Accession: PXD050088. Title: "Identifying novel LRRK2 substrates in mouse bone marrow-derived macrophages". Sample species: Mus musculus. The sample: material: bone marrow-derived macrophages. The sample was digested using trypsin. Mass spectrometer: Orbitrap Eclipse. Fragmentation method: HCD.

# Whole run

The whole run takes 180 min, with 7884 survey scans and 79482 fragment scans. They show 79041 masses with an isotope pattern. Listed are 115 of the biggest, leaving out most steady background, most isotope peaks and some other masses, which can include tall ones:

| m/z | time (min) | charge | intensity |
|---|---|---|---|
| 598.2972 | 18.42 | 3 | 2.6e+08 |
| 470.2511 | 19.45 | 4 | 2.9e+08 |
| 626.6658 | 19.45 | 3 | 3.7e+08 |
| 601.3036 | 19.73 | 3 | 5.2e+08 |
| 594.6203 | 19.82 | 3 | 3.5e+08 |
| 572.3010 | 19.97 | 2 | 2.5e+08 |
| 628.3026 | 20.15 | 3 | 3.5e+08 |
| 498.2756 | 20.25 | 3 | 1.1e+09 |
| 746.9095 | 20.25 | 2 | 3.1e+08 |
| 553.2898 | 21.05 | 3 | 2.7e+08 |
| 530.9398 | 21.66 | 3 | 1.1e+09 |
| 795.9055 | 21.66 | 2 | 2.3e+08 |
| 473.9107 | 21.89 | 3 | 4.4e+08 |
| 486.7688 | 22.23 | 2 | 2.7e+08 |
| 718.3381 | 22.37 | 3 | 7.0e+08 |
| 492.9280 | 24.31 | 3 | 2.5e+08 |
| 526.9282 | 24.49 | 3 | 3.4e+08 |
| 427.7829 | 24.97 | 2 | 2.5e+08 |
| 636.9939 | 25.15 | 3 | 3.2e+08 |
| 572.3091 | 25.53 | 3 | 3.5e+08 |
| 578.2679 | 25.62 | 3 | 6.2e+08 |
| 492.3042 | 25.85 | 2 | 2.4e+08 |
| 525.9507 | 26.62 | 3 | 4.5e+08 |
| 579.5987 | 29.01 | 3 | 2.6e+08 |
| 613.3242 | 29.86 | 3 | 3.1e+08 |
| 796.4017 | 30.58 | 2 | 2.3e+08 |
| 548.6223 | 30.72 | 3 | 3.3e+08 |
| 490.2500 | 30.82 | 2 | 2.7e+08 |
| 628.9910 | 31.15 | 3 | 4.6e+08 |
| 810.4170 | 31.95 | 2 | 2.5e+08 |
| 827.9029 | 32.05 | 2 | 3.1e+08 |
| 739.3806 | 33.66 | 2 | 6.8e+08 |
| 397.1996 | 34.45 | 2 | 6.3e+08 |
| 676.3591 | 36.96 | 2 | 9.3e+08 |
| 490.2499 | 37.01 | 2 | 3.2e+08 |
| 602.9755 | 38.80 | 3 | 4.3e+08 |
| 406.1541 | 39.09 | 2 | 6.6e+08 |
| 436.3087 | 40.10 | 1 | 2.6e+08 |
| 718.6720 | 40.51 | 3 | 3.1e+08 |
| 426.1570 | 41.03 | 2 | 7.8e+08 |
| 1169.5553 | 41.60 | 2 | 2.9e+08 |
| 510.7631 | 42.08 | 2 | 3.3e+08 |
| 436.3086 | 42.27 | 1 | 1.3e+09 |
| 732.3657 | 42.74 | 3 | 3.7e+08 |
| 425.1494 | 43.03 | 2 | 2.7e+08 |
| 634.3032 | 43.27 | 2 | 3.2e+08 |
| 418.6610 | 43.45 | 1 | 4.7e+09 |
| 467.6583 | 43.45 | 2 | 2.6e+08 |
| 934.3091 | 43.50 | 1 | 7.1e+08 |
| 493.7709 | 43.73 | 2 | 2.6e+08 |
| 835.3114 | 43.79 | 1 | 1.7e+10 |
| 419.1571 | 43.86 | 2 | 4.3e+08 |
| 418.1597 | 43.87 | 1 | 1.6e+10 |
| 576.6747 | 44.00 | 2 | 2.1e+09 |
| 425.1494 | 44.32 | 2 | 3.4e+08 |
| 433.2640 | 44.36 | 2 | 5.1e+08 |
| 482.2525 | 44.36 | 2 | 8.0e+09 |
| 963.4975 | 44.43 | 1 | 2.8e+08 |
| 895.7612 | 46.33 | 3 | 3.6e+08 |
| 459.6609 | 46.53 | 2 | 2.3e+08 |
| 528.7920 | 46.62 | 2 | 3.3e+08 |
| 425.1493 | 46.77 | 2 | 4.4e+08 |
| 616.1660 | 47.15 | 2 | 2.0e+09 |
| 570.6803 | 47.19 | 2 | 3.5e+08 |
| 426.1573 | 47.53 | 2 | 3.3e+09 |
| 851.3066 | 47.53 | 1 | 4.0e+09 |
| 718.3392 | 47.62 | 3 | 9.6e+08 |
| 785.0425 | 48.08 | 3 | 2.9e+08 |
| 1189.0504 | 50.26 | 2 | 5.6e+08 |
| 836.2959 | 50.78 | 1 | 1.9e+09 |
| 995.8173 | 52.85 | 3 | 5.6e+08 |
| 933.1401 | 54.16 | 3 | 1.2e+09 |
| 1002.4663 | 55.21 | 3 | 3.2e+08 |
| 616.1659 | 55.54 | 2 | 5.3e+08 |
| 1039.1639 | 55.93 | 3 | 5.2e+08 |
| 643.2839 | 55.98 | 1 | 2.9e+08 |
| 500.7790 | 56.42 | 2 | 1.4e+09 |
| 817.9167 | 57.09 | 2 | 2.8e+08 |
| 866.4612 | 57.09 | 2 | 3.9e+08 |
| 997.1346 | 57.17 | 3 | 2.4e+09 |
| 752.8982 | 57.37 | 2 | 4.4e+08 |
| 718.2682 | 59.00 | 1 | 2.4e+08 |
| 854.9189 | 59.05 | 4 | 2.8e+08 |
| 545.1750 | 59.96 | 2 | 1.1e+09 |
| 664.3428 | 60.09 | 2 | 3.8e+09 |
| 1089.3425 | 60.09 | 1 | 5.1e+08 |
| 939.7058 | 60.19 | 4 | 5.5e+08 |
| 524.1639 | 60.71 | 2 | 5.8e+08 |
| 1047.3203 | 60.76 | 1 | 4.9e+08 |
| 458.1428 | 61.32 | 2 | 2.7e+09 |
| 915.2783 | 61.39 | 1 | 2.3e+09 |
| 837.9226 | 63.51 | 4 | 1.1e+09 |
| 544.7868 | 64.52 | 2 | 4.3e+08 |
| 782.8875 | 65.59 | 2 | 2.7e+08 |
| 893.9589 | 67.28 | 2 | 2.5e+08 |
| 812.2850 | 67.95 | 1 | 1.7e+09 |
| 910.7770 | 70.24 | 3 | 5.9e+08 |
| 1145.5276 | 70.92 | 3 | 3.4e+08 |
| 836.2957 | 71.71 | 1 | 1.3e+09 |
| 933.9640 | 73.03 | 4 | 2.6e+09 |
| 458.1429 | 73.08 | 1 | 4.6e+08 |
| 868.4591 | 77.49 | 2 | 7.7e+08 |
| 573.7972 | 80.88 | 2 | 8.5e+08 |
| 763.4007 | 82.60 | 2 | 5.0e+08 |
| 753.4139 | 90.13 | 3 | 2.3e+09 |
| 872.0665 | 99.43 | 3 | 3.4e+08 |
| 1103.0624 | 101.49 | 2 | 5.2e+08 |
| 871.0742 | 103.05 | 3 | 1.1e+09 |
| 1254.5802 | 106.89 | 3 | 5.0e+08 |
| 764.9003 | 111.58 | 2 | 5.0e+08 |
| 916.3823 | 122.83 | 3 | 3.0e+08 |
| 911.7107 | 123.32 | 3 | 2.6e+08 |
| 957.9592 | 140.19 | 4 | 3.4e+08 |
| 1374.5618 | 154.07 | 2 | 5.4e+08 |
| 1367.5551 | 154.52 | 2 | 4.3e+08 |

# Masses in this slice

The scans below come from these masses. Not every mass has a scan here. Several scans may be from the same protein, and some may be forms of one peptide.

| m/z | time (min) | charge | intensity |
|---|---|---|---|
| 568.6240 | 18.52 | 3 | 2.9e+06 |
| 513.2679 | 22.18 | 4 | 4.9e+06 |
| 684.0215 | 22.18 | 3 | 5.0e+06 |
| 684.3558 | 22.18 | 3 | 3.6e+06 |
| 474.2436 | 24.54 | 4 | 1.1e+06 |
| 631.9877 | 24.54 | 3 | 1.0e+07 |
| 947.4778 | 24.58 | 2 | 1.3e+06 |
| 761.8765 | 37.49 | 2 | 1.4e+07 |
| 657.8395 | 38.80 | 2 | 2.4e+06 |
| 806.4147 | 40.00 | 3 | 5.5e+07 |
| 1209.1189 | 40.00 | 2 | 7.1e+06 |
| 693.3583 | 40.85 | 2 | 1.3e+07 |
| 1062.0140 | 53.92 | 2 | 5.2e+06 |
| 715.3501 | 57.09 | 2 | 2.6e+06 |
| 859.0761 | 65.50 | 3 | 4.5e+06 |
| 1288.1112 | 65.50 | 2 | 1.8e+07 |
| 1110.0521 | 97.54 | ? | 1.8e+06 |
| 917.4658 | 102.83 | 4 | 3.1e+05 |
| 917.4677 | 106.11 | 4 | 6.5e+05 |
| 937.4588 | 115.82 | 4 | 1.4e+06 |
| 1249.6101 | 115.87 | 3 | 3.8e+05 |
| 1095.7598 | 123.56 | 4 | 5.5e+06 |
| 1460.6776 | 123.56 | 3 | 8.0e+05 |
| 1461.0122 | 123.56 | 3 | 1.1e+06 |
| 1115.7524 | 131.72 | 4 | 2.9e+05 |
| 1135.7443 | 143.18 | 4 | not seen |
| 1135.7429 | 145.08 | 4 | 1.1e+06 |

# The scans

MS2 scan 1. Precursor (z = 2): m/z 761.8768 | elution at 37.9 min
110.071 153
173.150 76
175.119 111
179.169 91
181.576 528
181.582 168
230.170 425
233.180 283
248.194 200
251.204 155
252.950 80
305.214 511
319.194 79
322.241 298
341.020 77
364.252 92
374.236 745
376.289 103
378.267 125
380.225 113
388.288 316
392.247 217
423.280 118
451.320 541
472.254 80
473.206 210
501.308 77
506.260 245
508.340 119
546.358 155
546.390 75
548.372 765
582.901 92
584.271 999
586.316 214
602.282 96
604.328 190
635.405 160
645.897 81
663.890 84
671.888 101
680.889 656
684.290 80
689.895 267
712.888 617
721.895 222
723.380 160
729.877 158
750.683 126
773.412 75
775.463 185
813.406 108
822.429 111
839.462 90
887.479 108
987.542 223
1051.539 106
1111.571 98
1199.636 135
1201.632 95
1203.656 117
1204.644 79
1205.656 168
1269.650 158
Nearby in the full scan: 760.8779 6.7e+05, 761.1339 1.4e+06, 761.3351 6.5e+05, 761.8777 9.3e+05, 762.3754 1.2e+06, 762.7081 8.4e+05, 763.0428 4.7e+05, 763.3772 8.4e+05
What it could be:
* (tmtpro)-S(ph)PDGM(ox)SPK(tmtpro) - 99%
Assigned peaks:
* 451.320 = y1+
* 548.372 = y2+
* 635.405 = y3+
* 839.462 = y5+
* 1051.539 = y7+
* 684.290 = b3+
* 775.463 = y5-CH4SO+
* 822.429 = y5-NH3+
* 987.542 = y7-CH4SO+
* 586.316 = b3-H3PO4+
* 712.888 = parent-H3PO4++
* 729.877 = parent-CH4SO++
* 305.214 = whole tag

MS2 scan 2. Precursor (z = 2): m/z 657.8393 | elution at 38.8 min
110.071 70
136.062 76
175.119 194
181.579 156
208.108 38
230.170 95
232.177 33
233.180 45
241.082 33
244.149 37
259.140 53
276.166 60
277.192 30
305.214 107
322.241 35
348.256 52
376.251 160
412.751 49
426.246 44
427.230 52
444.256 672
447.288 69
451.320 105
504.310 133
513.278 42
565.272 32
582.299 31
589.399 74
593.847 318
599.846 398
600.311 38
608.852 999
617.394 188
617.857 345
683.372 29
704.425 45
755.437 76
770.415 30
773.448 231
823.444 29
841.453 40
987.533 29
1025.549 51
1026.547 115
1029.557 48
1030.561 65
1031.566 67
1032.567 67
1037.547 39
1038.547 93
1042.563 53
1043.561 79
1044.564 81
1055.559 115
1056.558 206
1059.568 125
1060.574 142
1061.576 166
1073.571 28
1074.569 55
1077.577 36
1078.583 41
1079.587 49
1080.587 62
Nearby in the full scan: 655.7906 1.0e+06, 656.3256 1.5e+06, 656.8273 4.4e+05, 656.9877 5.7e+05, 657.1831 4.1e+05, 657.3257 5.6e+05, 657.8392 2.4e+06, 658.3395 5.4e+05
What it could be:
* (tmtpro)-AAGISS(ph)PATR - 99%
Assigned peaks:
* 175.119 = y1+
* 276.166 = y2+
* 444.256 = y4+
* 376.251 = b1+
* 447.288 = b2+
* 504.310 = b3+
* 617.394 = b4+
* 704.425 = b5+
* 259.140 = y2-NH3+
* 426.246 = y4-H2O+
* 427.230 = y4-NH3+
* 513.278 = y5-H3PO4+
* 600.311 = y6-H3PO4+
* 770.415 = y8-H3PO4+
* 841.453 = y9-H3PO4+
* 773.448 = b6-H3PO4+
* 348.256 = a1+
* 589.399 = a4+
* 608.852 = parent-H3PO4++
* 305.214 = whole tag

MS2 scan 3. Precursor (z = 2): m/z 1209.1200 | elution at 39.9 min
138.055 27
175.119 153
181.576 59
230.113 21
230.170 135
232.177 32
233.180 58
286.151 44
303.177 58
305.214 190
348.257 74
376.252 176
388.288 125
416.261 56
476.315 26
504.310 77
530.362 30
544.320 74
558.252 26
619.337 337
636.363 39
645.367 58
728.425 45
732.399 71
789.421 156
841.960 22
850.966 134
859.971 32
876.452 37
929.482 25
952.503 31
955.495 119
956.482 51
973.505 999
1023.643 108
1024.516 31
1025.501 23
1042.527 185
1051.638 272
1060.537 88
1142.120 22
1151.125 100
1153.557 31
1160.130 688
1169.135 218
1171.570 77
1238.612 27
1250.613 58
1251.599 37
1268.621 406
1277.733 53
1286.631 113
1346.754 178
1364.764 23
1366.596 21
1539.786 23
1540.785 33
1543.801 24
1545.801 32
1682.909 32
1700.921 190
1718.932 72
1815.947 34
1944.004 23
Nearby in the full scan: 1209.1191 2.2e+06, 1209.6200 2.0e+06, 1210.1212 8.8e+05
What it could be:
* (tmtpro)-AQDK(tmtpro)PES(ph)PSGSTQIQR - 99%
Assigned peaks:
* 175.119 = y1+
* 303.177 = y2+
* 416.261 = y3+
* 544.320 = y4+
* 645.367 = y5+
* 732.399 = y6+
* 789.421 = y7+
* 876.452 = y8+
* 973.505 = y9+
* 1366.596 = y12+
* 376.252 = b1+
* 504.310 = b2+
* 619.337 = b3+
* 1051.638 = b4+
* 1277.733 = b6+
* 286.151 = y2-NH3+
* 955.495 = y9-H2O+
* 956.482 = y9-NH3+
* 1042.527 = y10-H3PO4+
* 1171.570 = y11-H3PO4+
* 1268.621 = y12-H3PO4+
* 1700.921 = y13-H3PO4+
* 850.966 = y13-H3PO4++
* 1815.947 = y14-H3PO4+
* 1944.004 = y15-H3PO4+
* 1346.754 = b7-H3PO4+
* 952.503 = b13-H3PO4++
* 348.257 = a1+
* 476.315 = a2+
* 1023.643 = a4+
* 1160.130 = parent-H3PO4++
* 230.113 = int. TQ
* 530.362 = int. K(tmtpro)P
* 558.252 = int. PSGSTQ
* 305.214 = whole tag

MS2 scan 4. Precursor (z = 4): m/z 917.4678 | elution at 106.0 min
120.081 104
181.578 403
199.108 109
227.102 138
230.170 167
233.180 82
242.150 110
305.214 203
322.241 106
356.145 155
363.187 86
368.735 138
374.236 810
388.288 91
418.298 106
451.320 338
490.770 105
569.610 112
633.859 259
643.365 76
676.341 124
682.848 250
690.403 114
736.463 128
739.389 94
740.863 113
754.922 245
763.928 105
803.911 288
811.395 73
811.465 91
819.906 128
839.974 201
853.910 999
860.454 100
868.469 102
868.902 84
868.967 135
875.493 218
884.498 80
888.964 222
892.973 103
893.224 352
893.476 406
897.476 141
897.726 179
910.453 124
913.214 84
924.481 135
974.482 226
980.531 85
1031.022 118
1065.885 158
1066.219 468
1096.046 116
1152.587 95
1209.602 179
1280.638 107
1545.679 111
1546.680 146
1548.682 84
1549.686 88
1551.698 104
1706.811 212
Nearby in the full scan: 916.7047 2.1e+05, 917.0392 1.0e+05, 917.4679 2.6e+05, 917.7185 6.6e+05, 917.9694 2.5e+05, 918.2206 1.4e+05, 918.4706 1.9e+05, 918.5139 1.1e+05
What it could be:
* (tmtpro)-S(ph)PRTPVVQDLELGALPEEAAGGDEDREK(tmtpro) - 98%
Assigned peaks:
* 451.320 = y1+
* 736.463 = y3+
* 368.735 = y3++
* 980.531 = y5+
* 490.770 = y5++
* 1152.587 = y7+
* 1209.602 = y8+
* 1280.638 = y9+
* 676.341 = y10++
* 740.863 = y11++
* 1706.811 = y13+
* 853.910 = y13++
* 569.610 = y13+++
* 910.453 = y14++
* 974.482 = y16++
* 1031.022 = y17++
* 1065.885 = y27+++
* 363.187 = b3++
* 682.848 = b9++
* 739.389 = b10++
* 803.911 = b11++
* 860.454 = b12++
* 888.964 = b13++
* 924.481 = b14++
* 633.859 = b9-H3PO4++
* 690.403 = b10-H3PO4++
* 754.922 = b11-H3PO4++
* 811.465 = b12-H3PO4++
* 839.974 = b13-H3PO4++
* 875.493 = b14-H3PO4++
* 892.973 = parent-H3PO4++++
* 913.214 = parent-NH3++++
* 199.108 = int. TP
* 227.102 = int. PE
* 242.150 = int. LGA
* 356.145 = int. PEE
* 305.214 = whole tag
* 893.224 = parent-H3PO4++++ isotope
* 893.476 = parent-H3PO4++++ 2nd isotope
* 1066.219 = y27+++ isotope

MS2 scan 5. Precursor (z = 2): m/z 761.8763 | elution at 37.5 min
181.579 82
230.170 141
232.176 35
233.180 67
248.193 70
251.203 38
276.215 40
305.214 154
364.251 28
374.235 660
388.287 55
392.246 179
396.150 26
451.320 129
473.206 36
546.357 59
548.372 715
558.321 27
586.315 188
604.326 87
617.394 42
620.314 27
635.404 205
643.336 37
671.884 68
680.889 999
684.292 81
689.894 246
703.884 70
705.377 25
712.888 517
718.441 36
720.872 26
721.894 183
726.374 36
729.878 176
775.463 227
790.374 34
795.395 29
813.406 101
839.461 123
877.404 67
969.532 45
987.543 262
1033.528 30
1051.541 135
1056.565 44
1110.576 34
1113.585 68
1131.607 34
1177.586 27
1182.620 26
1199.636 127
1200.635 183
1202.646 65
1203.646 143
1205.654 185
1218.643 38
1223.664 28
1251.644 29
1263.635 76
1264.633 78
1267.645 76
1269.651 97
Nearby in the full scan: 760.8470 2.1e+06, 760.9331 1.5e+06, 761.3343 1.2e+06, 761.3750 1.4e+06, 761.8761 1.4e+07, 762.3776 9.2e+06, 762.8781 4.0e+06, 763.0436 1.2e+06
Same precursor as scan 1 and at about the same time. Recurring here: scan 1's b3+, y1+, y2+, y3+, y5+ and y7+.
What it could be:
* (tmtpro)-S(ph)PDGM(ox)SPK(tmtpro) - 99%
Assigned peaks:
* 451.320 = y1+
* 548.372 = y2+
* 635.404 = y3+
* 839.461 = y5+
* 1051.541 = y7+
* 684.292 = b3+
* 617.394 = y3-H2O+
* 718.441 = y4-CH4SO+
* 775.463 = y5-CH4SO+
* 987.543 = y7-CH4SO+
* 1033.528 = y7-H2O+
* 586.315 = b3-H3PO4+
* 643.336 = b4-H3PO4+
* 790.374 = b5-H3PO4+
* 877.404 = b6-H3PO4+
* 712.888 = parent-H3PO4++
* 729.878 = parent-CH4SO++
* 305.214 = whole tag

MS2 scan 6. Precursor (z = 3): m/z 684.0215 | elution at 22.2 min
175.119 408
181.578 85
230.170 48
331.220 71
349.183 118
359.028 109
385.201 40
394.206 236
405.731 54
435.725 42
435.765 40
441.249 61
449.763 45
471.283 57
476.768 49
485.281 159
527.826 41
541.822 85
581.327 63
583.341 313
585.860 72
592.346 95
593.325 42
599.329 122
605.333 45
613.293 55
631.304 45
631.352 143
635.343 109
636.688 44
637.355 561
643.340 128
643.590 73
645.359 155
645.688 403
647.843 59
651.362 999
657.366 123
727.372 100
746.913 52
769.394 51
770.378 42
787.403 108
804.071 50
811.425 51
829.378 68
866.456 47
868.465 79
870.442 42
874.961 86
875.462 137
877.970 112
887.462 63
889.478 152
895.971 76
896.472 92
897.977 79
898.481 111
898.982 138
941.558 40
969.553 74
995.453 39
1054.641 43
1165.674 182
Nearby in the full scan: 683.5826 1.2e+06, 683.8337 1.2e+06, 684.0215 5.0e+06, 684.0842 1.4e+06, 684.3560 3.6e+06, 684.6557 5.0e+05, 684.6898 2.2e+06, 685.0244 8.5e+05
What it could be:
* (tmtpro)-HRATGAALT(ph)PTEERR - 99%
Assigned peaks:
* 175.119 = y1+
* 331.220 = y2+
* 787.403 = y6+
* 394.206 = y6++
* 449.763 = b6++
* 969.553 = b7+
* 485.281 = b7++
* 541.822 = b8++
* 769.394 = y6-H2O+
* 770.378 = y6-NH3+
* 385.201 = y6-H2O++
* 870.442 = y7-H3PO4+
* 435.725 = y7-H3PO4++
* 405.731 = b5-NH3++
* 441.249 = b6-NH3++
* 476.768 = b7-NH3++
* 1165.674 = b9-H3PO4+
* 583.341 = b9-H3PO4++
* 746.913 = b12-H3PO4++
* 889.478 = b14-H3PO4++
* 941.558 = a7+
* 651.362 = parent-H3PO4+++
* 613.293 = int. PTEER

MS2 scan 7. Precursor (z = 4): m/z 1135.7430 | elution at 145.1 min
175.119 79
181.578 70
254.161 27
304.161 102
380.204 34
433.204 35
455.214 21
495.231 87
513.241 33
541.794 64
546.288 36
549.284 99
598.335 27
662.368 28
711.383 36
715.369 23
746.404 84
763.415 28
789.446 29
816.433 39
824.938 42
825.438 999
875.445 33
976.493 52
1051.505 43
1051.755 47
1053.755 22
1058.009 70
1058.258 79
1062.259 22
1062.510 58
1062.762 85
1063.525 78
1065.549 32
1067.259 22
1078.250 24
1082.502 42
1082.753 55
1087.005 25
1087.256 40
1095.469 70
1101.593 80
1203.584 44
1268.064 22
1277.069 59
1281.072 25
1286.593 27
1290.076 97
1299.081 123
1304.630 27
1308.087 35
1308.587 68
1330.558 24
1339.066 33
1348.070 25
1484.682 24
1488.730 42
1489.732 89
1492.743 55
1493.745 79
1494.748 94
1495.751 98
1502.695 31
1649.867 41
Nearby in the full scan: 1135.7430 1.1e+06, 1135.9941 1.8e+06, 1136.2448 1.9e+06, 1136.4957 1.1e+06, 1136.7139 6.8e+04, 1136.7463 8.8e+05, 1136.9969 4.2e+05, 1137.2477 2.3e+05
What it could be:
* (tmtpro)-EDITYRLPELDPRGS(ph)DEENLDS(ph)ETS(ph)ASTESLLEER - 70%
* (tmtpro)-EDITYRLPELDPRGS(ph)DEENLDS(ph)ET(ph)SASTESLLEER - 10%
* (tmtpro)-EDITYRLPELDPRGSDEENLDS(ph)ET(ph)S(ph)ASTESLLEER - 5%
The peaks do not settle the modification site.
Assigned peaks for the first candidate:
* 175.119 = y1+
* 304.161 = y2+
* 433.204 = y3+
* 546.288 = y4+
* 746.404 = y6+
* 875.445 = y7+
* 976.493 = y8+
* 1063.525 = y9+
* 549.284 = b2+
* 662.368 = b3+
* 763.415 = b4+
* 541.794 = b6++
* 598.335 = b7++
* 711.383 = b9++
* 1649.867 = b11+
* 825.438 = b11++
* 1203.584 = y11-H3PO4+
* 1304.630 = y12-H3PO4+
* 1065.549 = b6-NH3+
* 816.433 = b11-H2O++
* 1299.081 = b19-NH3++
* 254.161 = int. PR
* 455.214 = int. PELD

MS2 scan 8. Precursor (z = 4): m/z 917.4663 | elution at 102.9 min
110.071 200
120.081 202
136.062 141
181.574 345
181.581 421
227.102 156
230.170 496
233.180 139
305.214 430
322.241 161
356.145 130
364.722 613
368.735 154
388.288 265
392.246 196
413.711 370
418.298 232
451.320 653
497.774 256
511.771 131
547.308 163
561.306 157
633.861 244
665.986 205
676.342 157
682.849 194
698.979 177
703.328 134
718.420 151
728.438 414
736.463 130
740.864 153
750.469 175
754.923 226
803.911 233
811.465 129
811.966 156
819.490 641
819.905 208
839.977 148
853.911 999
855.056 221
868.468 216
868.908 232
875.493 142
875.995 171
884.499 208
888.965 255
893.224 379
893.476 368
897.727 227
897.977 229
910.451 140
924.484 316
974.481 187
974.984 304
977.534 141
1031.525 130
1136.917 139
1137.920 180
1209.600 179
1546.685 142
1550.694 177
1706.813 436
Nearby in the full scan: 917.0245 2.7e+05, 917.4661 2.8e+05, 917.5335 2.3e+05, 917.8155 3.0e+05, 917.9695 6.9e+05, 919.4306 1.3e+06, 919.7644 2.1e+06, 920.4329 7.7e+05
Same precursor as scan 4, but 3 min earlier. A modification may sit on another residue here, which would move the fragments between the two sites. Recurring here: scan 4's y3++, y8+, y10++, y11++, y13+, y13++, y14++ and y16++.
What it could be:
* (tmtpro)-SPRT(ph)PVVQDLELGALPEEAAGGDEDREK(tmtpro) - 98%
Assigned peaks:
* 451.320 = y1+
* 736.463 = y3+
* 368.735 = y3++
* 1209.600 = y8+
* 676.342 = y10++
* 740.864 = y11++
* 1706.813 = y13+
* 853.911 = y13++
* 910.451 = y14++
* 974.481 = y16++
* 392.246 = b1+
* 413.711 = b4++
* 511.771 = b6++
* 561.306 = b7++
* 682.849 = b9++
* 803.911 = b11++
* 888.965 = b13++
* 924.484 = b14++
* 728.438 = b4-H3PO4+
* 364.722 = b4-H3PO4++
* 633.861 = b9-H3PO4++
* 754.923 = b11-H3PO4++
* 811.465 = b12-H3PO4++
* 839.977 = b13-H3PO4++
* 875.493 = b14-H3PO4++
* 227.102 = int. PE
* 356.145 = int. PEE
* 305.214 = whole tag
* 811.966 = b12-H3PO4++ isotope
* 875.995 = b14-H3PO4++ isotope
* 974.984 = y16++ isotope

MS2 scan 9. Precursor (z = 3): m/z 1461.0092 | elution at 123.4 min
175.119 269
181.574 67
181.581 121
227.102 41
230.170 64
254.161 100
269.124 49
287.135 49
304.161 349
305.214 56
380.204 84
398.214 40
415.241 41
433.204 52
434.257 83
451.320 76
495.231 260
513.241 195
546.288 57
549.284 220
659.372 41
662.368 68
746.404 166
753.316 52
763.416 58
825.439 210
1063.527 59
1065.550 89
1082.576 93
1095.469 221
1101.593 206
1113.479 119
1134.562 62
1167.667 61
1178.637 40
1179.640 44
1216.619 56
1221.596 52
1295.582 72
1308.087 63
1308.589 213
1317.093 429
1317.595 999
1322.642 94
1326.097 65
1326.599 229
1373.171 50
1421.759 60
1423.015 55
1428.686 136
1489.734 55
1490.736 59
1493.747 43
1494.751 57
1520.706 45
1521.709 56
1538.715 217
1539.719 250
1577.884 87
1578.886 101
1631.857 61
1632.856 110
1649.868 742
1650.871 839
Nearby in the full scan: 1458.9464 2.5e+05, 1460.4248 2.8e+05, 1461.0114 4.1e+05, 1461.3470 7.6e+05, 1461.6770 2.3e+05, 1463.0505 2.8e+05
What it could be:
* (tmtpro)-EDITYRLPELDPRGS(ph)DEENLDSETSASTESLLEER at M+1 - 95%
* (tmtpro)-EDITYRLPELDPRGSDEENLDS(ph)ETSASTESLLEER at M+1 - 5%
The peaks do not settle the modification site.
Assigned peaks for the first candidate:
* 175.119 = y1+
* 304.161 = y2+
* 433.204 = y3+
* 546.288 = y4+
* 659.372 = y5+
* 746.404 = y6+
* 1063.527 = y9+
* 1134.562 = y10+
* 1221.596 = y11+
* 1322.642 = y12+
* 1538.715 = y14+
* 434.257 = b1+
* 549.284 = b2+
* 662.368 = b3+
* 763.416 = b4+
* 1082.576 = b6+
* 1421.759 = b9+
* 1649.868 = b11+
* 825.439 = b11++
* 287.135 = y2-NH3+
* 1520.706 = y14-H2O+
* 1317.093 = y24-H3PO4++
* 1065.550 = b6-NH3+
* 1178.637 = b7-NH3+
* 1631.857 = b11-H2O+
* 1632.856 = b11-NH3+
* 227.102 = int. PE
* 254.161 = int. PR
* 305.214 = whole tag
* 1179.640 = b7-NH3+ isotope
* 1317.595 = y24-H3PO4++ isotope
* 1521.709 = y14-H2O+ isotope
* 1539.719 = y14+ isotope
* 1650.871 = b11+ isotope

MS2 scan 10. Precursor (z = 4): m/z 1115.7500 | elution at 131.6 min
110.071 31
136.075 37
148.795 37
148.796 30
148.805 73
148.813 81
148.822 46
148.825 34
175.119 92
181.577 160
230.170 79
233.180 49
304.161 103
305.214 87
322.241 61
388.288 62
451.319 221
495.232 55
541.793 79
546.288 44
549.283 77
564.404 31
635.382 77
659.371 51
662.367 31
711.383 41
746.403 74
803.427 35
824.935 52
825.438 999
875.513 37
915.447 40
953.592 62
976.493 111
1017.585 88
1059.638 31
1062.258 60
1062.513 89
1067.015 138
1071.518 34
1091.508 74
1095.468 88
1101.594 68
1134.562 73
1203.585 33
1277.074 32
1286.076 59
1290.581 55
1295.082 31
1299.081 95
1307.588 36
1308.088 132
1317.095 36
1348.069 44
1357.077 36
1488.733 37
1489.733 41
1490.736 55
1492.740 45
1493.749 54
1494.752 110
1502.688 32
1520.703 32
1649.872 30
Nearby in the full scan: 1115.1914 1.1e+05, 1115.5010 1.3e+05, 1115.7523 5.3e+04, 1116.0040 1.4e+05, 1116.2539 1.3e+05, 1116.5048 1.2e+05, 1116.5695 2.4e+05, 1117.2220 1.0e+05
What it could be:
* (tmtpro)-EDITYRLPELDPRGS(ph)DEENLDSETS(ph)ASTESLLEER - 50%
* (tmtpro)-EDITYRLPELDPRGS(ph)DEENLDS(ph)ETSASTESLLEER - 15%
* (tmtpro)-EDITYRLPELDPRGSDEENLDS(ph)ETS(ph)ASTESLLEER - 5%
* (tmtpro)-EDITYRLPELDPRGS(ph)DEENLDSET(ph)SASTESLLEER - 5%
The peaks do not settle the modification site.
Assigned peaks for the first candidate:
* 175.119 = y1+
* 304.161 = y2+
* 546.288 = y4+
* 659.371 = y5+
* 746.403 = y6+
* 976.493 = y8+
* 1134.562 = y10+
* 549.283 = b2+
* 662.367 = b3+
* 541.793 = b6++
* 711.383 = b9++
* 1649.872 = b11+
* 825.438 = b11++
* 1203.585 = y11-H3PO4+
* 1520.703 = y14-H3PO4+
* 1357.077 = y24-H3PO4++
* 1299.081 = b19-NH3++
* 136.075 = immonium Y
* 305.214 = whole tag

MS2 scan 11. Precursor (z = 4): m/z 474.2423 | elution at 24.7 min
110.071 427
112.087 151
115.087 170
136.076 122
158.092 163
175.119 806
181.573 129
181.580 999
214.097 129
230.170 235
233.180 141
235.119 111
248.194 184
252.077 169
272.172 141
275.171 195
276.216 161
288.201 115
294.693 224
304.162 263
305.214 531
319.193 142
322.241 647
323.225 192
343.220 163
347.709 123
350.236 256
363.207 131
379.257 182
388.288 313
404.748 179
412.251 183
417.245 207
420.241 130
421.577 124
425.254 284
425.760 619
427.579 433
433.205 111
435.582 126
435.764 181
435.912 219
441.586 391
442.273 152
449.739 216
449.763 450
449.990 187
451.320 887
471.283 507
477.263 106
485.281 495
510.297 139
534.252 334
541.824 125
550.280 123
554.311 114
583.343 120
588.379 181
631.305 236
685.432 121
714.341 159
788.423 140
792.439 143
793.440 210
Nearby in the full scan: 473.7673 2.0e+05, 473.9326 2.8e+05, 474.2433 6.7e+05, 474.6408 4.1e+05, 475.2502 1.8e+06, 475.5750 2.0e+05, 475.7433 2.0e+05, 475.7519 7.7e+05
Relative to scan 6, this peptide measures about 156.10 Da lighter. The peaks in common include scan 6's b6++, b7++, b8++ and y1+. Moved by the same mass: scan 6's y6+ to 631.305 (y5+ here).
What it could be:
* (tmtpro)-HRATGAALT(ph)PTEER - 99%
Assigned peaks:
* 175.119 = y1+
* 304.162 = y2+
* 433.205 = y3+
* 534.252 = y4+
* 631.305 = y5+
* 442.273 = b1+
* 449.763 = b6++
* 485.281 = b7++
* 541.824 = b8++
* 158.092 = y1-NH3+
* 714.341 = y6-H3PO4+
* 449.739 = y8-H3PO4++
* 583.343 = b9-H3PO4++
* 110.071 = immonium H
* 112.087 = immonium R-NH3
* 305.214 = whole tag

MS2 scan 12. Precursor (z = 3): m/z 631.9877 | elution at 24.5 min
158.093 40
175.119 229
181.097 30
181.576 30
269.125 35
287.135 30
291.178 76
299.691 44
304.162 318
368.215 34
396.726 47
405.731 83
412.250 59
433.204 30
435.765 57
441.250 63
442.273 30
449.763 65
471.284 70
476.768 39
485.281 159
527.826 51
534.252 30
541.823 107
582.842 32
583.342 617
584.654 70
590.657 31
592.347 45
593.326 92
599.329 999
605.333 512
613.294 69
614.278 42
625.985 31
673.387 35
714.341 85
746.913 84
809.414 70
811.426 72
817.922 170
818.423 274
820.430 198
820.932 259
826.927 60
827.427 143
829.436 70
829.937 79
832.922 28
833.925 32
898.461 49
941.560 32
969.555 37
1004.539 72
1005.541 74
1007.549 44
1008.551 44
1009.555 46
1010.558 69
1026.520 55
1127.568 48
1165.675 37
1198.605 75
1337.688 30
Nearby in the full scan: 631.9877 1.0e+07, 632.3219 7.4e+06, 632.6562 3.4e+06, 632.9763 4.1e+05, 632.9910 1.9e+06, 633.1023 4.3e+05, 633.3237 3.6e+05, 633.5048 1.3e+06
The same neutral mass as scan 11, at another charge and at about the same time. Shared peaks include scan 11's b1+, b6++, b7++, b8++, y1+, y2+, y3+ and y4+.
What it could be:
* (tmtpro)-HRATGAALT(ph)PTEER - 99%
Assigned peaks:
* 175.119 = y1+
* 304.162 = y2+
* 433.204 = y3+
* 534.252 = y4+
* 442.273 = b1+
* 299.691 = b2++
* 449.763 = b6++
* 969.555 = b7+
* 485.281 = b7++
* 541.823 = b8++
* 158.093 = y1-NH3+
* 287.135 = y2-NH3+
* 613.294 = y5-H2O+
* 614.278 = y5-NH3+
* 714.341 = y6-H3PO4+
* 827.427 = y7-H3PO4+
* 898.461 = y8-H3PO4+
* 1026.520 = y10-H3PO4+
* 1127.568 = y11-H3PO4+
* 1198.605 = y12-H3PO4+
* 291.178 = b2-NH3++
* 405.731 = b5-NH3++
* 441.250 = b6-NH3++
* 476.768 = b7-NH3++
* 1165.675 = b9-H3PO4+
* 583.342 = b9-H3PO4++
* 746.913 = b12-H3PO4++
* 941.560 = a7+
* 599.329 = parent-H3PO4+++
* 625.985 = parent-H2O+++

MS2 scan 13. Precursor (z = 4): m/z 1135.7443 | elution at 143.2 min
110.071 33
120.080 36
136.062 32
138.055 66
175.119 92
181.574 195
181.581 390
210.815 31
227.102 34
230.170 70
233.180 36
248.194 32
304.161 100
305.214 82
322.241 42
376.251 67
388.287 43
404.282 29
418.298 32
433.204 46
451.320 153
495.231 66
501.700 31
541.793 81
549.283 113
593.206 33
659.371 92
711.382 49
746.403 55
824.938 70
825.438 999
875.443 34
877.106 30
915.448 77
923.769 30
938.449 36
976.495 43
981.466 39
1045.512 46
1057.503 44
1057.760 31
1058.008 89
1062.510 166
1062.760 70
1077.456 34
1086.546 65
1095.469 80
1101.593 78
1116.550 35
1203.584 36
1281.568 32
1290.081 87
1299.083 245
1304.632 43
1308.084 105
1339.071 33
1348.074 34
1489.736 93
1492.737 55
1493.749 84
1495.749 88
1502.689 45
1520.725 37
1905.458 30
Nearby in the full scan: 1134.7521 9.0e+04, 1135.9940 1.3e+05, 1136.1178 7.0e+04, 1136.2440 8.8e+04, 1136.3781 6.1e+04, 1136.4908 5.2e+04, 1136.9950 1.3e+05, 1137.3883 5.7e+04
What it could be:
* (tmtpro)-EDITYRLPELDPRGS(ph)DEENLDS(ph)ETSAS(ph)TESLLEER - 70%
* (tmtpro)-EDITYRLPELDPRGS(ph)DEENLDS(ph)ETS(ph)ASTESLLEER - 5%
The peaks do not settle the modification site.
Assigned peaks for the first candidate:
* 175.119 = y1+
* 304.161 = y2+
* 433.204 = y3+
* 659.371 = y5+
* 746.403 = y6+
* 875.443 = y7+
* 976.495 = y8+
* 549.283 = b2+
* 541.793 = b6++
* 711.382 = b9++
* 825.438 = b11++
* 1045.512 = y9-H3PO4+
* 1116.550 = y10-H3PO4+
* 1203.584 = y11-H3PO4+
* 1304.632 = y12-H3PO4+
* 1299.083 = b19-NH3++
* 593.206 = int. PRGS(ph)D
* 305.214 = whole tag

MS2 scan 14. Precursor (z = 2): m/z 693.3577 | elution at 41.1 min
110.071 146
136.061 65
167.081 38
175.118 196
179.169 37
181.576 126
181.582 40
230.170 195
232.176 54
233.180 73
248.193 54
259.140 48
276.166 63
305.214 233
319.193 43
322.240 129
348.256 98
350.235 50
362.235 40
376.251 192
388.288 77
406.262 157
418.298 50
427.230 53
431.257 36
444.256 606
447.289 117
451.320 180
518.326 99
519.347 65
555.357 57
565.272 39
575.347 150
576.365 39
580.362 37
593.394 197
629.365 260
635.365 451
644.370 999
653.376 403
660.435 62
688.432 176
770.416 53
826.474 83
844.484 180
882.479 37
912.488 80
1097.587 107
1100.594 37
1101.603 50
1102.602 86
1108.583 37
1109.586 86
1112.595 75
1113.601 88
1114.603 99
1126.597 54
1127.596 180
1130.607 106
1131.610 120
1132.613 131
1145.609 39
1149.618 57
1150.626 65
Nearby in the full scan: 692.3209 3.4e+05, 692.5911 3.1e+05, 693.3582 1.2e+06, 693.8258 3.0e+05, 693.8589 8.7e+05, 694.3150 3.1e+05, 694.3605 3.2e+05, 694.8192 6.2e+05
Compared with scan 2, the neutral mass is about 71.04 Da heavier. Shared peaks include scan 2's b1+, b2+, y1+, y2+ and y4+. Shifted by that mass: scan 2's b3+ to 575.347 (b4+ here), b4+ to 688.432 (b5+ here).
What it could be:
* (tmtpro)-AAAGISS(ph)PATR - 95%
* (tmtpro)-AAAGIS(ph)SPATR - 5%
The peaks do not settle the modification site.
Assigned peaks for the first candidate:
* 175.118 = y1+
* 276.166 = y2+
* 444.256 = y4+
* 376.251 = b1+
* 447.289 = b2+
* 518.326 = b3+
* 575.347 = b4+
* 688.432 = b5+
* 259.140 = y2-NH3+
* 427.230 = y4-NH3+
* 770.416 = y8-H3PO4+
* 912.488 = y10-H3PO4+
* 844.484 = b7-H3PO4+
* 348.256 = a1+
* 660.435 = a5+
* 644.370 = parent-H3PO4++
* 305.214 = whole tag

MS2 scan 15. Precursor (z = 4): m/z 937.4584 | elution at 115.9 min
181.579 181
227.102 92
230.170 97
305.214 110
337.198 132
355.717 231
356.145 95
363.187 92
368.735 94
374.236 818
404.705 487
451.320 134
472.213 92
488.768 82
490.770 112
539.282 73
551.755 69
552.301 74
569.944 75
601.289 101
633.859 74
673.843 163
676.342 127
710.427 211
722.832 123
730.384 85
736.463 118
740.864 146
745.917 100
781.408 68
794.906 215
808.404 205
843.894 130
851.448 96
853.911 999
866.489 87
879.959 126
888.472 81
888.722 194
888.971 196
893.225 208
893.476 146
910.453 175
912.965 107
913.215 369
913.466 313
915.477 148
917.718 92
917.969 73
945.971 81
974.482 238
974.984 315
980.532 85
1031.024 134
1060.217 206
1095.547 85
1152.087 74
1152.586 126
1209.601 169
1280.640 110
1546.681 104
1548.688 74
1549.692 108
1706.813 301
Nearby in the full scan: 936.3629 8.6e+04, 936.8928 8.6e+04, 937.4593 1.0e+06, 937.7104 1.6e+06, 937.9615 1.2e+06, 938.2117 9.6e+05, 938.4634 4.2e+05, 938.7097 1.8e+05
Relative to scan 4, the neutral mass is about 79.96 Da heavier. The peaks in common include scan 4's y9+, y10++, y11++, y13+, y13++, y14++, y16++ and y17++. Shifted by that mass, divided by the ion's charge: that scan's b9++ to 722.832, b11++ to 843.894.
What it could be:
* (tmtpro)-S(ph)PRT(ph)PVVQDLELGALPEEAAGGDEDREK(tmtpro) - 99%
Assigned peaks:
* 451.320 = y1+
* 736.463 = y3+
* 368.735 = y3++
* 980.532 = y5+
* 490.770 = y5++
* 1152.586 = y7+
* 1209.601 = y8+
* 1280.640 = y9+
* 676.342 = y10++
* 740.864 = y11++
* 1706.813 = y13+
* 853.911 = y13++
* 910.453 = y14++
* 945.971 = y15++
* 974.482 = y16++
* 1031.024 = y17++
* 1152.087 = y19++
* 472.213 = b1+
* 363.187 = b3++
* 551.755 = b6++
* 601.289 = b7++
* 722.832 = b9++
* 843.894 = b11++
* 539.282 = y6-H2O++
* 808.404 = b4-H3PO4+
* 404.705 = b4-H3PO4++
* 552.301 = b7-H3PO4++
* 673.843 = b9-H3PO4++
* 730.384 = b10-H3PO4++
* 794.906 = b11-H3PO4++
* 851.448 = b12-H3PO4++
* 879.959 = b13-H3PO4++
* 912.965 = parent-H3PO4++++
* 227.102 = int. PE
* 356.145 = int. PEE
* 305.214 = whole tag
* 913.215 = parent-H3PO4++++ isotope
* 913.466 = parent-H3PO4++++ 2nd isotope
* 974.984 = y16++ isotope

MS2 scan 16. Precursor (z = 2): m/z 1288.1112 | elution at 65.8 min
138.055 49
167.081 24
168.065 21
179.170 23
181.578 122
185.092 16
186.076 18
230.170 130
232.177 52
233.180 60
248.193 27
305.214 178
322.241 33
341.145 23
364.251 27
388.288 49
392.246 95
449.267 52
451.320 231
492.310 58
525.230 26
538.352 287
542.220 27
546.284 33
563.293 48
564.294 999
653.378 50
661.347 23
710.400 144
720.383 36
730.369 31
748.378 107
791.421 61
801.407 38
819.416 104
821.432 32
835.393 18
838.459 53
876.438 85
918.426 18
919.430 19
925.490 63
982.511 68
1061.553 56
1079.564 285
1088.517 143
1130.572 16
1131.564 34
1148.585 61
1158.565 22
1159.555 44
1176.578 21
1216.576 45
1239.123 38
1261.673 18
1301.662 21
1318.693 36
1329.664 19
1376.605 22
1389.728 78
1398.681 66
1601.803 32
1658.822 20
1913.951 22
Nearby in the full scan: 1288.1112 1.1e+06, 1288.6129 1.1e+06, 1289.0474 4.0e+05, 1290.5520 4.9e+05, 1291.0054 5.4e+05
What it could be:
* (tmtpro)-SGDPSAGPDAGLS(ph)PGSQGDSK(tmtpro) - 99%
Assigned peaks:
* 451.320 = y1+
* 538.352 = y2+
* 653.378 = y3+
* 710.400 = y4+
* 838.459 = y5+
* 925.490 = y6+
* 982.511 = y7+
* 1079.564 = y8+
* 392.246 = b1+
* 449.267 = b2+
* 564.294 = b3+
* 661.347 = b4+
* 748.378 = b5+
* 819.416 = b6+
* 876.438 = b7+
* 1088.517 = b9+
* 1159.555 = b10+
* 1216.576 = b11+
* 1329.664 = b12+
* 821.432 = y5-NH3+
* 1061.553 = y8-H2O+
* 1148.585 = y9-H3PO4+
* 1261.673 = y10-H3PO4+
* 1318.693 = y11-H3PO4+
* 1389.728 = y12-H3PO4+
* 1601.803 = y14-H3PO4+
* 1658.822 = y15-H3PO4+
* 1913.951 = y18-H3PO4+
* 546.284 = b3-H2O+
* 730.369 = b5-H2O+
* 801.407 = b6-H2O+
* 1398.681 = b13-H3PO4+
* 364.251 = a1+
* 720.383 = a5+
* 791.421 = a6+
* 1131.564 = a10+
* 1301.662 = a12+
* 1239.123 = parent-H3PO4++
* 167.081 = int. PS-H2O
* 185.092 = int. PS
* 341.145 = int. AGPD
* 525.230 = int. PSAGPD
* 542.220 = int. PGSQGD
* 305.214 = whole tag

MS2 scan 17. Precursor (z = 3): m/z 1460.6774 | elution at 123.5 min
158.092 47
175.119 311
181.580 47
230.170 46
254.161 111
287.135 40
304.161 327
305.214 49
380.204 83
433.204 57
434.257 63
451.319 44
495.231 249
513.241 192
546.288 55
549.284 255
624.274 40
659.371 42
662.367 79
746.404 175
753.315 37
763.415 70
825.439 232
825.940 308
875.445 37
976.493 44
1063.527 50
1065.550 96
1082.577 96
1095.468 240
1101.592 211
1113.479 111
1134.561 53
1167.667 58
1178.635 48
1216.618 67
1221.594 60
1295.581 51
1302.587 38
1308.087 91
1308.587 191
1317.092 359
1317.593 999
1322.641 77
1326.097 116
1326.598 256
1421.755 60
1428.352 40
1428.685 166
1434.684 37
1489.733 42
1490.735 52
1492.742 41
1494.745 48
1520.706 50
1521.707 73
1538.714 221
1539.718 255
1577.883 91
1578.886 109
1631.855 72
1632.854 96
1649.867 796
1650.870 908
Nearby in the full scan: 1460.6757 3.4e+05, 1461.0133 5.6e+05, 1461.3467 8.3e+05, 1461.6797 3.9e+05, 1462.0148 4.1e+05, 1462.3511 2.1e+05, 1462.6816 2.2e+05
What it could be:
* (tmtpro)-EDITYRLPELDPRGS(ph)DEENLDSETSASTESLLEER - 90%
* (tmtpro)-EDITYRLPELDPRGSDEENLDS(ph)ETSASTESLLEER - 5%
The peaks do not settle the modification site.
Assigned peaks for the first candidate:
* 175.119 = y1+
* 304.161 = y2+
* 433.204 = y3+
* 546.288 = y4+
* 659.371 = y5+
* 746.404 = y6+
* 875.445 = y7+
* 976.493 = y8+
* 1063.527 = y9+
* 1134.561 = y10+
* 1221.594 = y11+
* 1322.641 = y12+
* 1538.714 = y14+
* 434.257 = b1+
* 549.284 = b2+
* 662.367 = b3+
* 763.415 = b4+
* 1082.577 = b6+
* 1421.755 = b9+
* 1649.867 = b11+
* 825.439 = b11++
* 158.092 = y1-NH3+
* 287.135 = y2-NH3+
* 1520.706 = y14-H2O+
* 1317.092 = y24-H3PO4++
* 1065.550 = b6-NH3+
* 1178.635 = b7-NH3+
* 1631.855 = b11-H2O+
* 1632.854 = b11-NH3+
* 254.161 = int. PR
* 305.214 = whole tag
* 825.940 = b11++ isotope
* 1317.593 = y24-H3PO4++ isotope
* 1521.707 = y14-H2O+ isotope
* 1539.718 = y14+ isotope
* 1650.870 = b11+ isotope

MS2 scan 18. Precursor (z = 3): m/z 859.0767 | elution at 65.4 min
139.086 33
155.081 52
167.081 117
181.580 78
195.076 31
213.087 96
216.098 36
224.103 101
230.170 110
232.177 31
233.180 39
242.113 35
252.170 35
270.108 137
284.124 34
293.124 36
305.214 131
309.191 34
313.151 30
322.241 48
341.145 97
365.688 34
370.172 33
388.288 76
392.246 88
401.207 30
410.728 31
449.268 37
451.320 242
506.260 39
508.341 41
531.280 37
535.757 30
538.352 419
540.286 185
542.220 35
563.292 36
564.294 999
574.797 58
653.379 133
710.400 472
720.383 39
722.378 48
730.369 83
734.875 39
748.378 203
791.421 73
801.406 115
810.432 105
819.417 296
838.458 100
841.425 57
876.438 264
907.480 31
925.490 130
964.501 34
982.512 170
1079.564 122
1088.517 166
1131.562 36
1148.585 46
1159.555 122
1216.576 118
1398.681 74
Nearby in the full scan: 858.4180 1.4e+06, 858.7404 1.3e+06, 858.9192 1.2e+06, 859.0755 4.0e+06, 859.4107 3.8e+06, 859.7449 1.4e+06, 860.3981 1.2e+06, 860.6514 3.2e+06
The same neutral mass as scan 16, at another charge and at about the same time. Recurring here: that scan's y1+, y2+, y3+, y4+, y5+, y6+, y7+ and y8+.
What it could be:
* (tmtpro)-SGDPSAGPDAGLS(ph)PGSQGDSK(tmtpro) - 99%
Assigned peaks:
* 451.320 = y1+
* 538.352 = y2+
* 653.379 = y3+
* 710.400 = y4+
* 838.458 = y5+
* 925.490 = y6+
* 982.512 = y7+
* 1079.564 = y8+
* 540.286 = y8++
* 392.246 = b1+
* 449.268 = b2+
* 564.294 = b3+
* 748.378 = b5+
* 819.417 = b6+
* 876.438 = b7+
* 1088.517 = b9+
* 1159.555 = b10+
* 1216.576 = b11+
* 410.728 = y5-H2O++
* 907.480 = y6-H2O+
* 964.501 = y7-H2O+
* 531.280 = y8-H2O++
* 1148.585 = y9-H3PO4+
* 574.797 = y9-H3PO4++
* 730.369 = b5-H2O+
* 801.406 = b6-H2O+
* 1398.681 = b13-H3PO4+
* 720.383 = a5+
* 791.421 = a6+
* 1131.562 = a10+
* 155.081 = int. GP
* 213.087 = int. DP
* 216.098 = int. SQ
* 224.103 = int. PGS-H2O
* 242.113 = int. PGS
* 270.108 = int. GDP
* 284.124 = int. PDA
* 313.151 = int. PSAG
* 341.145 = int. AGPD
* 370.172 = int. PGSQ
* 542.220 = int. PGSQGD
* 305.214 = whole tag

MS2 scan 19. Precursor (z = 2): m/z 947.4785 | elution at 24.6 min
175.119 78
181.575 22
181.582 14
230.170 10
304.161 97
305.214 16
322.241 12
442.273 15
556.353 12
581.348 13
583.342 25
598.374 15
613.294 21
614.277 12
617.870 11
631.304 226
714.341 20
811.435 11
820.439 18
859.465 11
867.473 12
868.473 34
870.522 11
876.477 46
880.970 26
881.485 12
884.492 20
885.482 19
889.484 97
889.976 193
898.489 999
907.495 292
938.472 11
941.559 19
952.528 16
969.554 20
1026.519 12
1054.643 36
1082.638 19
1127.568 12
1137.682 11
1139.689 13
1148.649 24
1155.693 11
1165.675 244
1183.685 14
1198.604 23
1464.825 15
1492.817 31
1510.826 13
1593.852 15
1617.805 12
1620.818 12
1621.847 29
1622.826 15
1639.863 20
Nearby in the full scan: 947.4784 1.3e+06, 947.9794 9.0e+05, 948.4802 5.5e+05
The same neutral mass as scan 12, in a different charge state and at about the same time. Recurring here: that scan's b1+, b7+, y1+ and y2+.
What it could be:
* (tmtpro)-HRATGAALT(ph)PTEER - 99%
Assigned peaks:
* 175.119 = y1+
* 304.161 = y2+
* 631.304 = y5+
* 442.273 = b1+
* 598.374 = b2+
* 969.554 = b7+
* 1082.638 = b8+
* 613.294 = y5-H2O+
* 614.277 = y5-NH3+
* 714.341 = y6-H3PO4+
* 1026.519 = y10-H3PO4+
* 1127.568 = y11-H3PO4+
* 1198.604 = y12-H3PO4+
* 581.348 = b2-NH3+
* 881.485 = b6-NH3+
* 952.528 = b7-NH3+
* 1165.675 = b9-H3PO4+
* 583.342 = b9-H3PO4++
* 1492.817 = b12-H3PO4+
* 1621.847 = b13-H3PO4+
* 811.435 = b13-H3PO4++
* 941.559 = a7+
* 1054.643 = a8+
* 898.489 = parent-H3PO4++
* 938.472 = parent-H2O++
* 305.214 = whole tag

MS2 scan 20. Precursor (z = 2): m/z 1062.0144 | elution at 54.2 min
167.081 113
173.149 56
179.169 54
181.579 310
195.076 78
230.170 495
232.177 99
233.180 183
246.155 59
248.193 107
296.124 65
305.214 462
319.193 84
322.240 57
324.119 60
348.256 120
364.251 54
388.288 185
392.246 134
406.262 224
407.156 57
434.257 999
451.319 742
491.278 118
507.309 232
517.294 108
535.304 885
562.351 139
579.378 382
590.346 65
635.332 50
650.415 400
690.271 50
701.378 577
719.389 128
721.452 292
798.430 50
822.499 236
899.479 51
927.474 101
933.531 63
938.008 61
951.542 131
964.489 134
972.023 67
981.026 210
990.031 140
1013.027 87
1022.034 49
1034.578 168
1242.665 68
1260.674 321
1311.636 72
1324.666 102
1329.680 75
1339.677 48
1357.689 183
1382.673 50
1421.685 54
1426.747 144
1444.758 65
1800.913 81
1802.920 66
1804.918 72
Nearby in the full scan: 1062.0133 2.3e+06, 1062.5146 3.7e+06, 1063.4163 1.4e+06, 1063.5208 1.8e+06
What it could be:
* (tmtpro)-ETPS(ph)PEM(ox)ETAAQK(tmtpro) - 99%
Assigned peaks:
* 451.319 = y1+
* 579.378 = y2+
* 650.415 = y3+
* 721.452 = y4+
* 822.499 = y5+
* 951.542 = y6+
* 1324.666 = y9+
* 434.257 = b1+
* 535.304 = b2+
* 562.351 = y2-NH3+
* 933.531 = y6-H2O+
* 1034.578 = y7-CH4SO+
* 1260.674 = y9-CH4SO+
* 517.294 = b2-H2O+
* 701.378 = b4-H3PO4+
* 798.430 = b5-H3PO4+
* 927.474 = b6-H3PO4+
* 406.262 = a1+
* 507.309 = a2+
* 1013.027 = parent-H3PO4++
* 305.214 = whole tag

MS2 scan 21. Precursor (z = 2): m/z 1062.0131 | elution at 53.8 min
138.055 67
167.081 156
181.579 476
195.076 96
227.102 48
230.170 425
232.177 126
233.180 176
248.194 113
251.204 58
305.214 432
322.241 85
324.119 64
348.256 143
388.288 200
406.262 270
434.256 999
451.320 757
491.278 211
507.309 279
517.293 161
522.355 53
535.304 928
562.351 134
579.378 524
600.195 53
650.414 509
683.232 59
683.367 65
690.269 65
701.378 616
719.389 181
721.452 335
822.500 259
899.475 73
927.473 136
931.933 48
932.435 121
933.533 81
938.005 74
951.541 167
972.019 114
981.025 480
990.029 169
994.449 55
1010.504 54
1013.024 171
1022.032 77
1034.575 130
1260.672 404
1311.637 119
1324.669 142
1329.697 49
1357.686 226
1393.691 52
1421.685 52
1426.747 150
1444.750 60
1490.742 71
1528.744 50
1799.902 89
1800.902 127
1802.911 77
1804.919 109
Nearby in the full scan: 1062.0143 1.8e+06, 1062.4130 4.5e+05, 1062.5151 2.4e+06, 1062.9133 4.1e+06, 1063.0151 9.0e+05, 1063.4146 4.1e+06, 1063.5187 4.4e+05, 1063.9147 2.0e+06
Same precursor as scan 20 and at about the same time. The peaks in common include that scan's b2+, y1+, y2+, y3+, y4+, y5+, y6+ and y9+.
What it could be:
* (tmtpro)-ETPS(ph)PEM(ox)ETAAQK(tmtpro) - 99%
Assigned peaks:
* 451.320 = y1+
* 579.378 = y2+
* 650.414 = y3+
* 721.452 = y4+
* 822.500 = y5+
* 951.541 = y6+
* 1324.669 = y9+
* 434.256 = b1+
* 535.304 = b2+
* 562.351 = y2-NH3+
* 933.533 = y6-H2O+
* 1034.575 = y7-CH4SO+
* 1260.672 = y9-CH4SO+
* 1393.691 = y10-H3PO4+
* 1490.742 = y11-H3PO4+
* 517.293 = b2-H2O+
* 701.378 = b4-H3PO4+
* 927.473 = b6-H3PO4+
* 406.262 = a1+
* 507.309 = a2+
* 1013.024 = parent-H3PO4++
* 227.102 = int. PE
* 305.214 = whole tag

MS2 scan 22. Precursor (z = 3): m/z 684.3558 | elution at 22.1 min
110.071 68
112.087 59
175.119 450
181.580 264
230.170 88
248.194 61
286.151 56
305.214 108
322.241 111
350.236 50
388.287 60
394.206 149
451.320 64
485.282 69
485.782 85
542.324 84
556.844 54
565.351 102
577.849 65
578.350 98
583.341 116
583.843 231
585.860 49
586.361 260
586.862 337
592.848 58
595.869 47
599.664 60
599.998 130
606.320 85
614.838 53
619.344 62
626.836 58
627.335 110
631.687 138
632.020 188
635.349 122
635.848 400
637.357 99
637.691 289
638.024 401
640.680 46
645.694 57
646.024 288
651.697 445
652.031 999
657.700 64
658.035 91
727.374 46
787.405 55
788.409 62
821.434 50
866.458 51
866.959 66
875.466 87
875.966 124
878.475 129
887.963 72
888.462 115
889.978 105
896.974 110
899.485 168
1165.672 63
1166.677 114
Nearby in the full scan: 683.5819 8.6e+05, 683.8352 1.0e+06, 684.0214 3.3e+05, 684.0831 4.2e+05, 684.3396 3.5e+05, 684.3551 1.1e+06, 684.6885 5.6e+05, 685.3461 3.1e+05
What it could be:
* (tmtpro)-HRATGAALT(ph)PTEERR at M+1 - 60%
Assigned peaks:
* 175.119 = y1+
* 787.405 = y6+
* 394.206 = y6++
* 485.282 = b7++
* 286.151 = y4-H2O++
* 1165.672 = b9-H3PO4+
* 583.341 = b9-H3PO4++
* 110.071 = immonium H
* 112.087 = immonium R-NH3
* 305.214 = whole tag
* 485.782 = b7++ isotope
* 583.843 = b9-H3PO4++ isotope
* 788.409 = y6+ isotope
* 1166.677 = b9-H3PO4+ isotope

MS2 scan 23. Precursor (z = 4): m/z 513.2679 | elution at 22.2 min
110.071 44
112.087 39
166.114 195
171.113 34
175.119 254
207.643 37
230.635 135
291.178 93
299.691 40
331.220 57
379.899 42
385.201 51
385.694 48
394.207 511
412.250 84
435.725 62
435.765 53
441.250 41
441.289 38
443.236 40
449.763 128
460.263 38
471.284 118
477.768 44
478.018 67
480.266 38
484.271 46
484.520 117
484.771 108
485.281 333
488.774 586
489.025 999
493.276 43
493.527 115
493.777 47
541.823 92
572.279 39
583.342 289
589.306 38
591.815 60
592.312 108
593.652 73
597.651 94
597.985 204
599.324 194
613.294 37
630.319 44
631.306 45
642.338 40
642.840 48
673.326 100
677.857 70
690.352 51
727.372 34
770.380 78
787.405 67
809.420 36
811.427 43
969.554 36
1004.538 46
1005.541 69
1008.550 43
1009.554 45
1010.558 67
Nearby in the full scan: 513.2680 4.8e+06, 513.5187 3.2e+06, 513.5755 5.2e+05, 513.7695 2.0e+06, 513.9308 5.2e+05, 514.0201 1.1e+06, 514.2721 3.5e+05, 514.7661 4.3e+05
Same neutral mass as scan 6, in a different charge state and at about the same time. The peaks in common include that scan's b6++, b7+, b7++, b8++, y1+, y2+, y6+ and y6++.
What it could be:
* (tmtpro)-HRATGAALT(ph)PTEERR - 99%
Assigned peaks:
* 175.119 = y1+
* 331.220 = y2+
* 166.114 = y2++
* 460.263 = y3+
* 230.635 = y3++
* 589.306 = y4+
* 690.352 = y5+
* 787.405 = y6+
* 394.207 = y6++
* 299.691 = b2++
* 449.763 = b6++
* 969.554 = b7+
* 485.281 = b7++
* 541.823 = b8++
* 443.236 = y3-NH3+
* 572.279 = y4-NH3+
* 673.326 = y5-NH3+
* 770.380 = y6-NH3+
* 385.201 = y6-H2O++
* 385.694 = y6-NH3++
* 435.725 = y7-H3PO4++
* 591.815 = y11-H3PO4++
* 642.338 = y12-H3PO4++
* 677.857 = y13-H3PO4++
* 291.178 = b2-NH3++
* 441.250 = b6-NH3++
* 583.342 = b9-H3PO4++
* 811.427 = b13-H3PO4++
* 488.774 = parent-H3PO4++++
* 613.294 = int. PTEER
* 110.071 = immonium H
* 112.087 = immonium R-NH3
* 489.025 = parent-H3PO4++++ isotope
* 642.840 = y12-H3PO4++ isotope

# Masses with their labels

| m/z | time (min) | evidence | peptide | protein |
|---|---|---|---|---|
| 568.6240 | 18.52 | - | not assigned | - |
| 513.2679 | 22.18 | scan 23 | (tmtpro)-HRATGAALT(ph)PTEERR | Myo9b |
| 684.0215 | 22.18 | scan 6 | (tmtpro)-HRATGAALT(ph)PTEERR | Myo9b |
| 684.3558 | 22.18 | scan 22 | (tmtpro)-HRATGAALT(ph)PTEERR at M+1 (uncertain) | Myo9b, if the peptide is right |
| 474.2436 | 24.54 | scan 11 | (tmtpro)-HRATGAALT(ph)PTEER | Myo9b |
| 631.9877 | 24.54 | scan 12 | (tmtpro)-HRATGAALT(ph)PTEER | Myo9b |
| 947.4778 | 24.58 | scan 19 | (tmtpro)-HRATGAALT(ph)PTEER | Myo9b |
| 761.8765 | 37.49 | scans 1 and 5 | (tmtpro)-S(ph)PDGM(ox)SPK(tmtpro) | Myo9b |
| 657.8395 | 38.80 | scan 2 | (tmtpro)-AAGISS(ph)PATR | Myo9b |
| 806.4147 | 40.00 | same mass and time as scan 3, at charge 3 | (tmtpro)-AQDK(tmtpro)PES(ph)PSGSTQIQR | Myo9b |
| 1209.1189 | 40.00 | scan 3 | (tmtpro)-AQDK(tmtpro)PES(ph)PSGSTQIQR | Myo9b |
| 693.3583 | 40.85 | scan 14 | (tmtpro)-AAAGISS(ph)PATR (site uncertain) | a variant or close relative of Myo9b |
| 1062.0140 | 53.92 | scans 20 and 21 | (tmtpro)-ETPS(ph)PEM(ox)ETAAQK(tmtpro) | Myo9b |
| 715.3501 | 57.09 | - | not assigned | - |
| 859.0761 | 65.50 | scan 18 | (tmtpro)-SGDPSAGPDAGLS(ph)PGSQGDSK(tmtpro) | Myo9b |
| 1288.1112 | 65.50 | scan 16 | (tmtpro)-SGDPSAGPDAGLS(ph)PGSQGDSK(tmtpro) | Myo9b |
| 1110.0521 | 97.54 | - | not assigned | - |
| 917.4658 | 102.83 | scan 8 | (tmtpro)-SPRT(ph)PVVQDLELGALPEEAAGGDEDREK(tmtpro) | a variant or close relative of Myo9b |
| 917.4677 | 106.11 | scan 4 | (tmtpro)-S(ph)PRTPVVQDLELGALPEEAAGGDEDREK(tmtpro) | a variant or close relative of Myo9b |
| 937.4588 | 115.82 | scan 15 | (tmtpro)-S(ph)PRT(ph)PVVQDLELGALPEEAAGGDEDREK(tmtpro) | a variant or close relative of Myo9b |
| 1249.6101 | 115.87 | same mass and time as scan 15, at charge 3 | (tmtpro)-S(ph)PRT(ph)PVVQDLELGALPEEAAGGDEDREK(tmtpro) | a variant or close relative of Myo9b |
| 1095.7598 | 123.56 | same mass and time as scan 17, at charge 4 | (tmtpro)-EDITYRLPELDPRGS(ph)DEENLDSETSASTESLLEER (site uncertain) | Myo9b |
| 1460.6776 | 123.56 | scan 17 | (tmtpro)-EDITYRLPELDPRGS(ph)DEENLDSETSASTESLLEER (site uncertain) | Myo9b |
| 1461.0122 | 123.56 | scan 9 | (tmtpro)-EDITYRLPELDPRGS(ph)DEENLDSETSASTESLLEER at M+1 (site uncertain) | Myo9b |
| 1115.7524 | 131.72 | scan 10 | (tmtpro)-EDITYRLPELDPRGS(ph)DEENLDSETS(ph)ASTESLLEER (uncertain) | Myo9b, if the peptide is right |
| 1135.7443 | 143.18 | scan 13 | (tmtpro)-EDITYRLPELDPRGS(ph)DEENLDS(ph)ETSAS(ph)TESLLEER (uncertain) | Myo9b, if the peptide is right |
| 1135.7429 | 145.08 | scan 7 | (tmtpro)-EDITYRLPELDPRGS(ph)DEENLDS(ph)ETS(ph)ASTESLLEER (site uncertain) | Myo9b |

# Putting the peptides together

- Scans 1, 2, 3, 4, 5, 6, 7, 8, 9, 11, 12, 14, 15, 16, 17, 18, 19, 20, 21 and 23: 10 peptides of Unconventional myosin-IXb (Myo9b, Q9QY06) or of its close relatives. Scans 10, 13 and 22 may belong here too.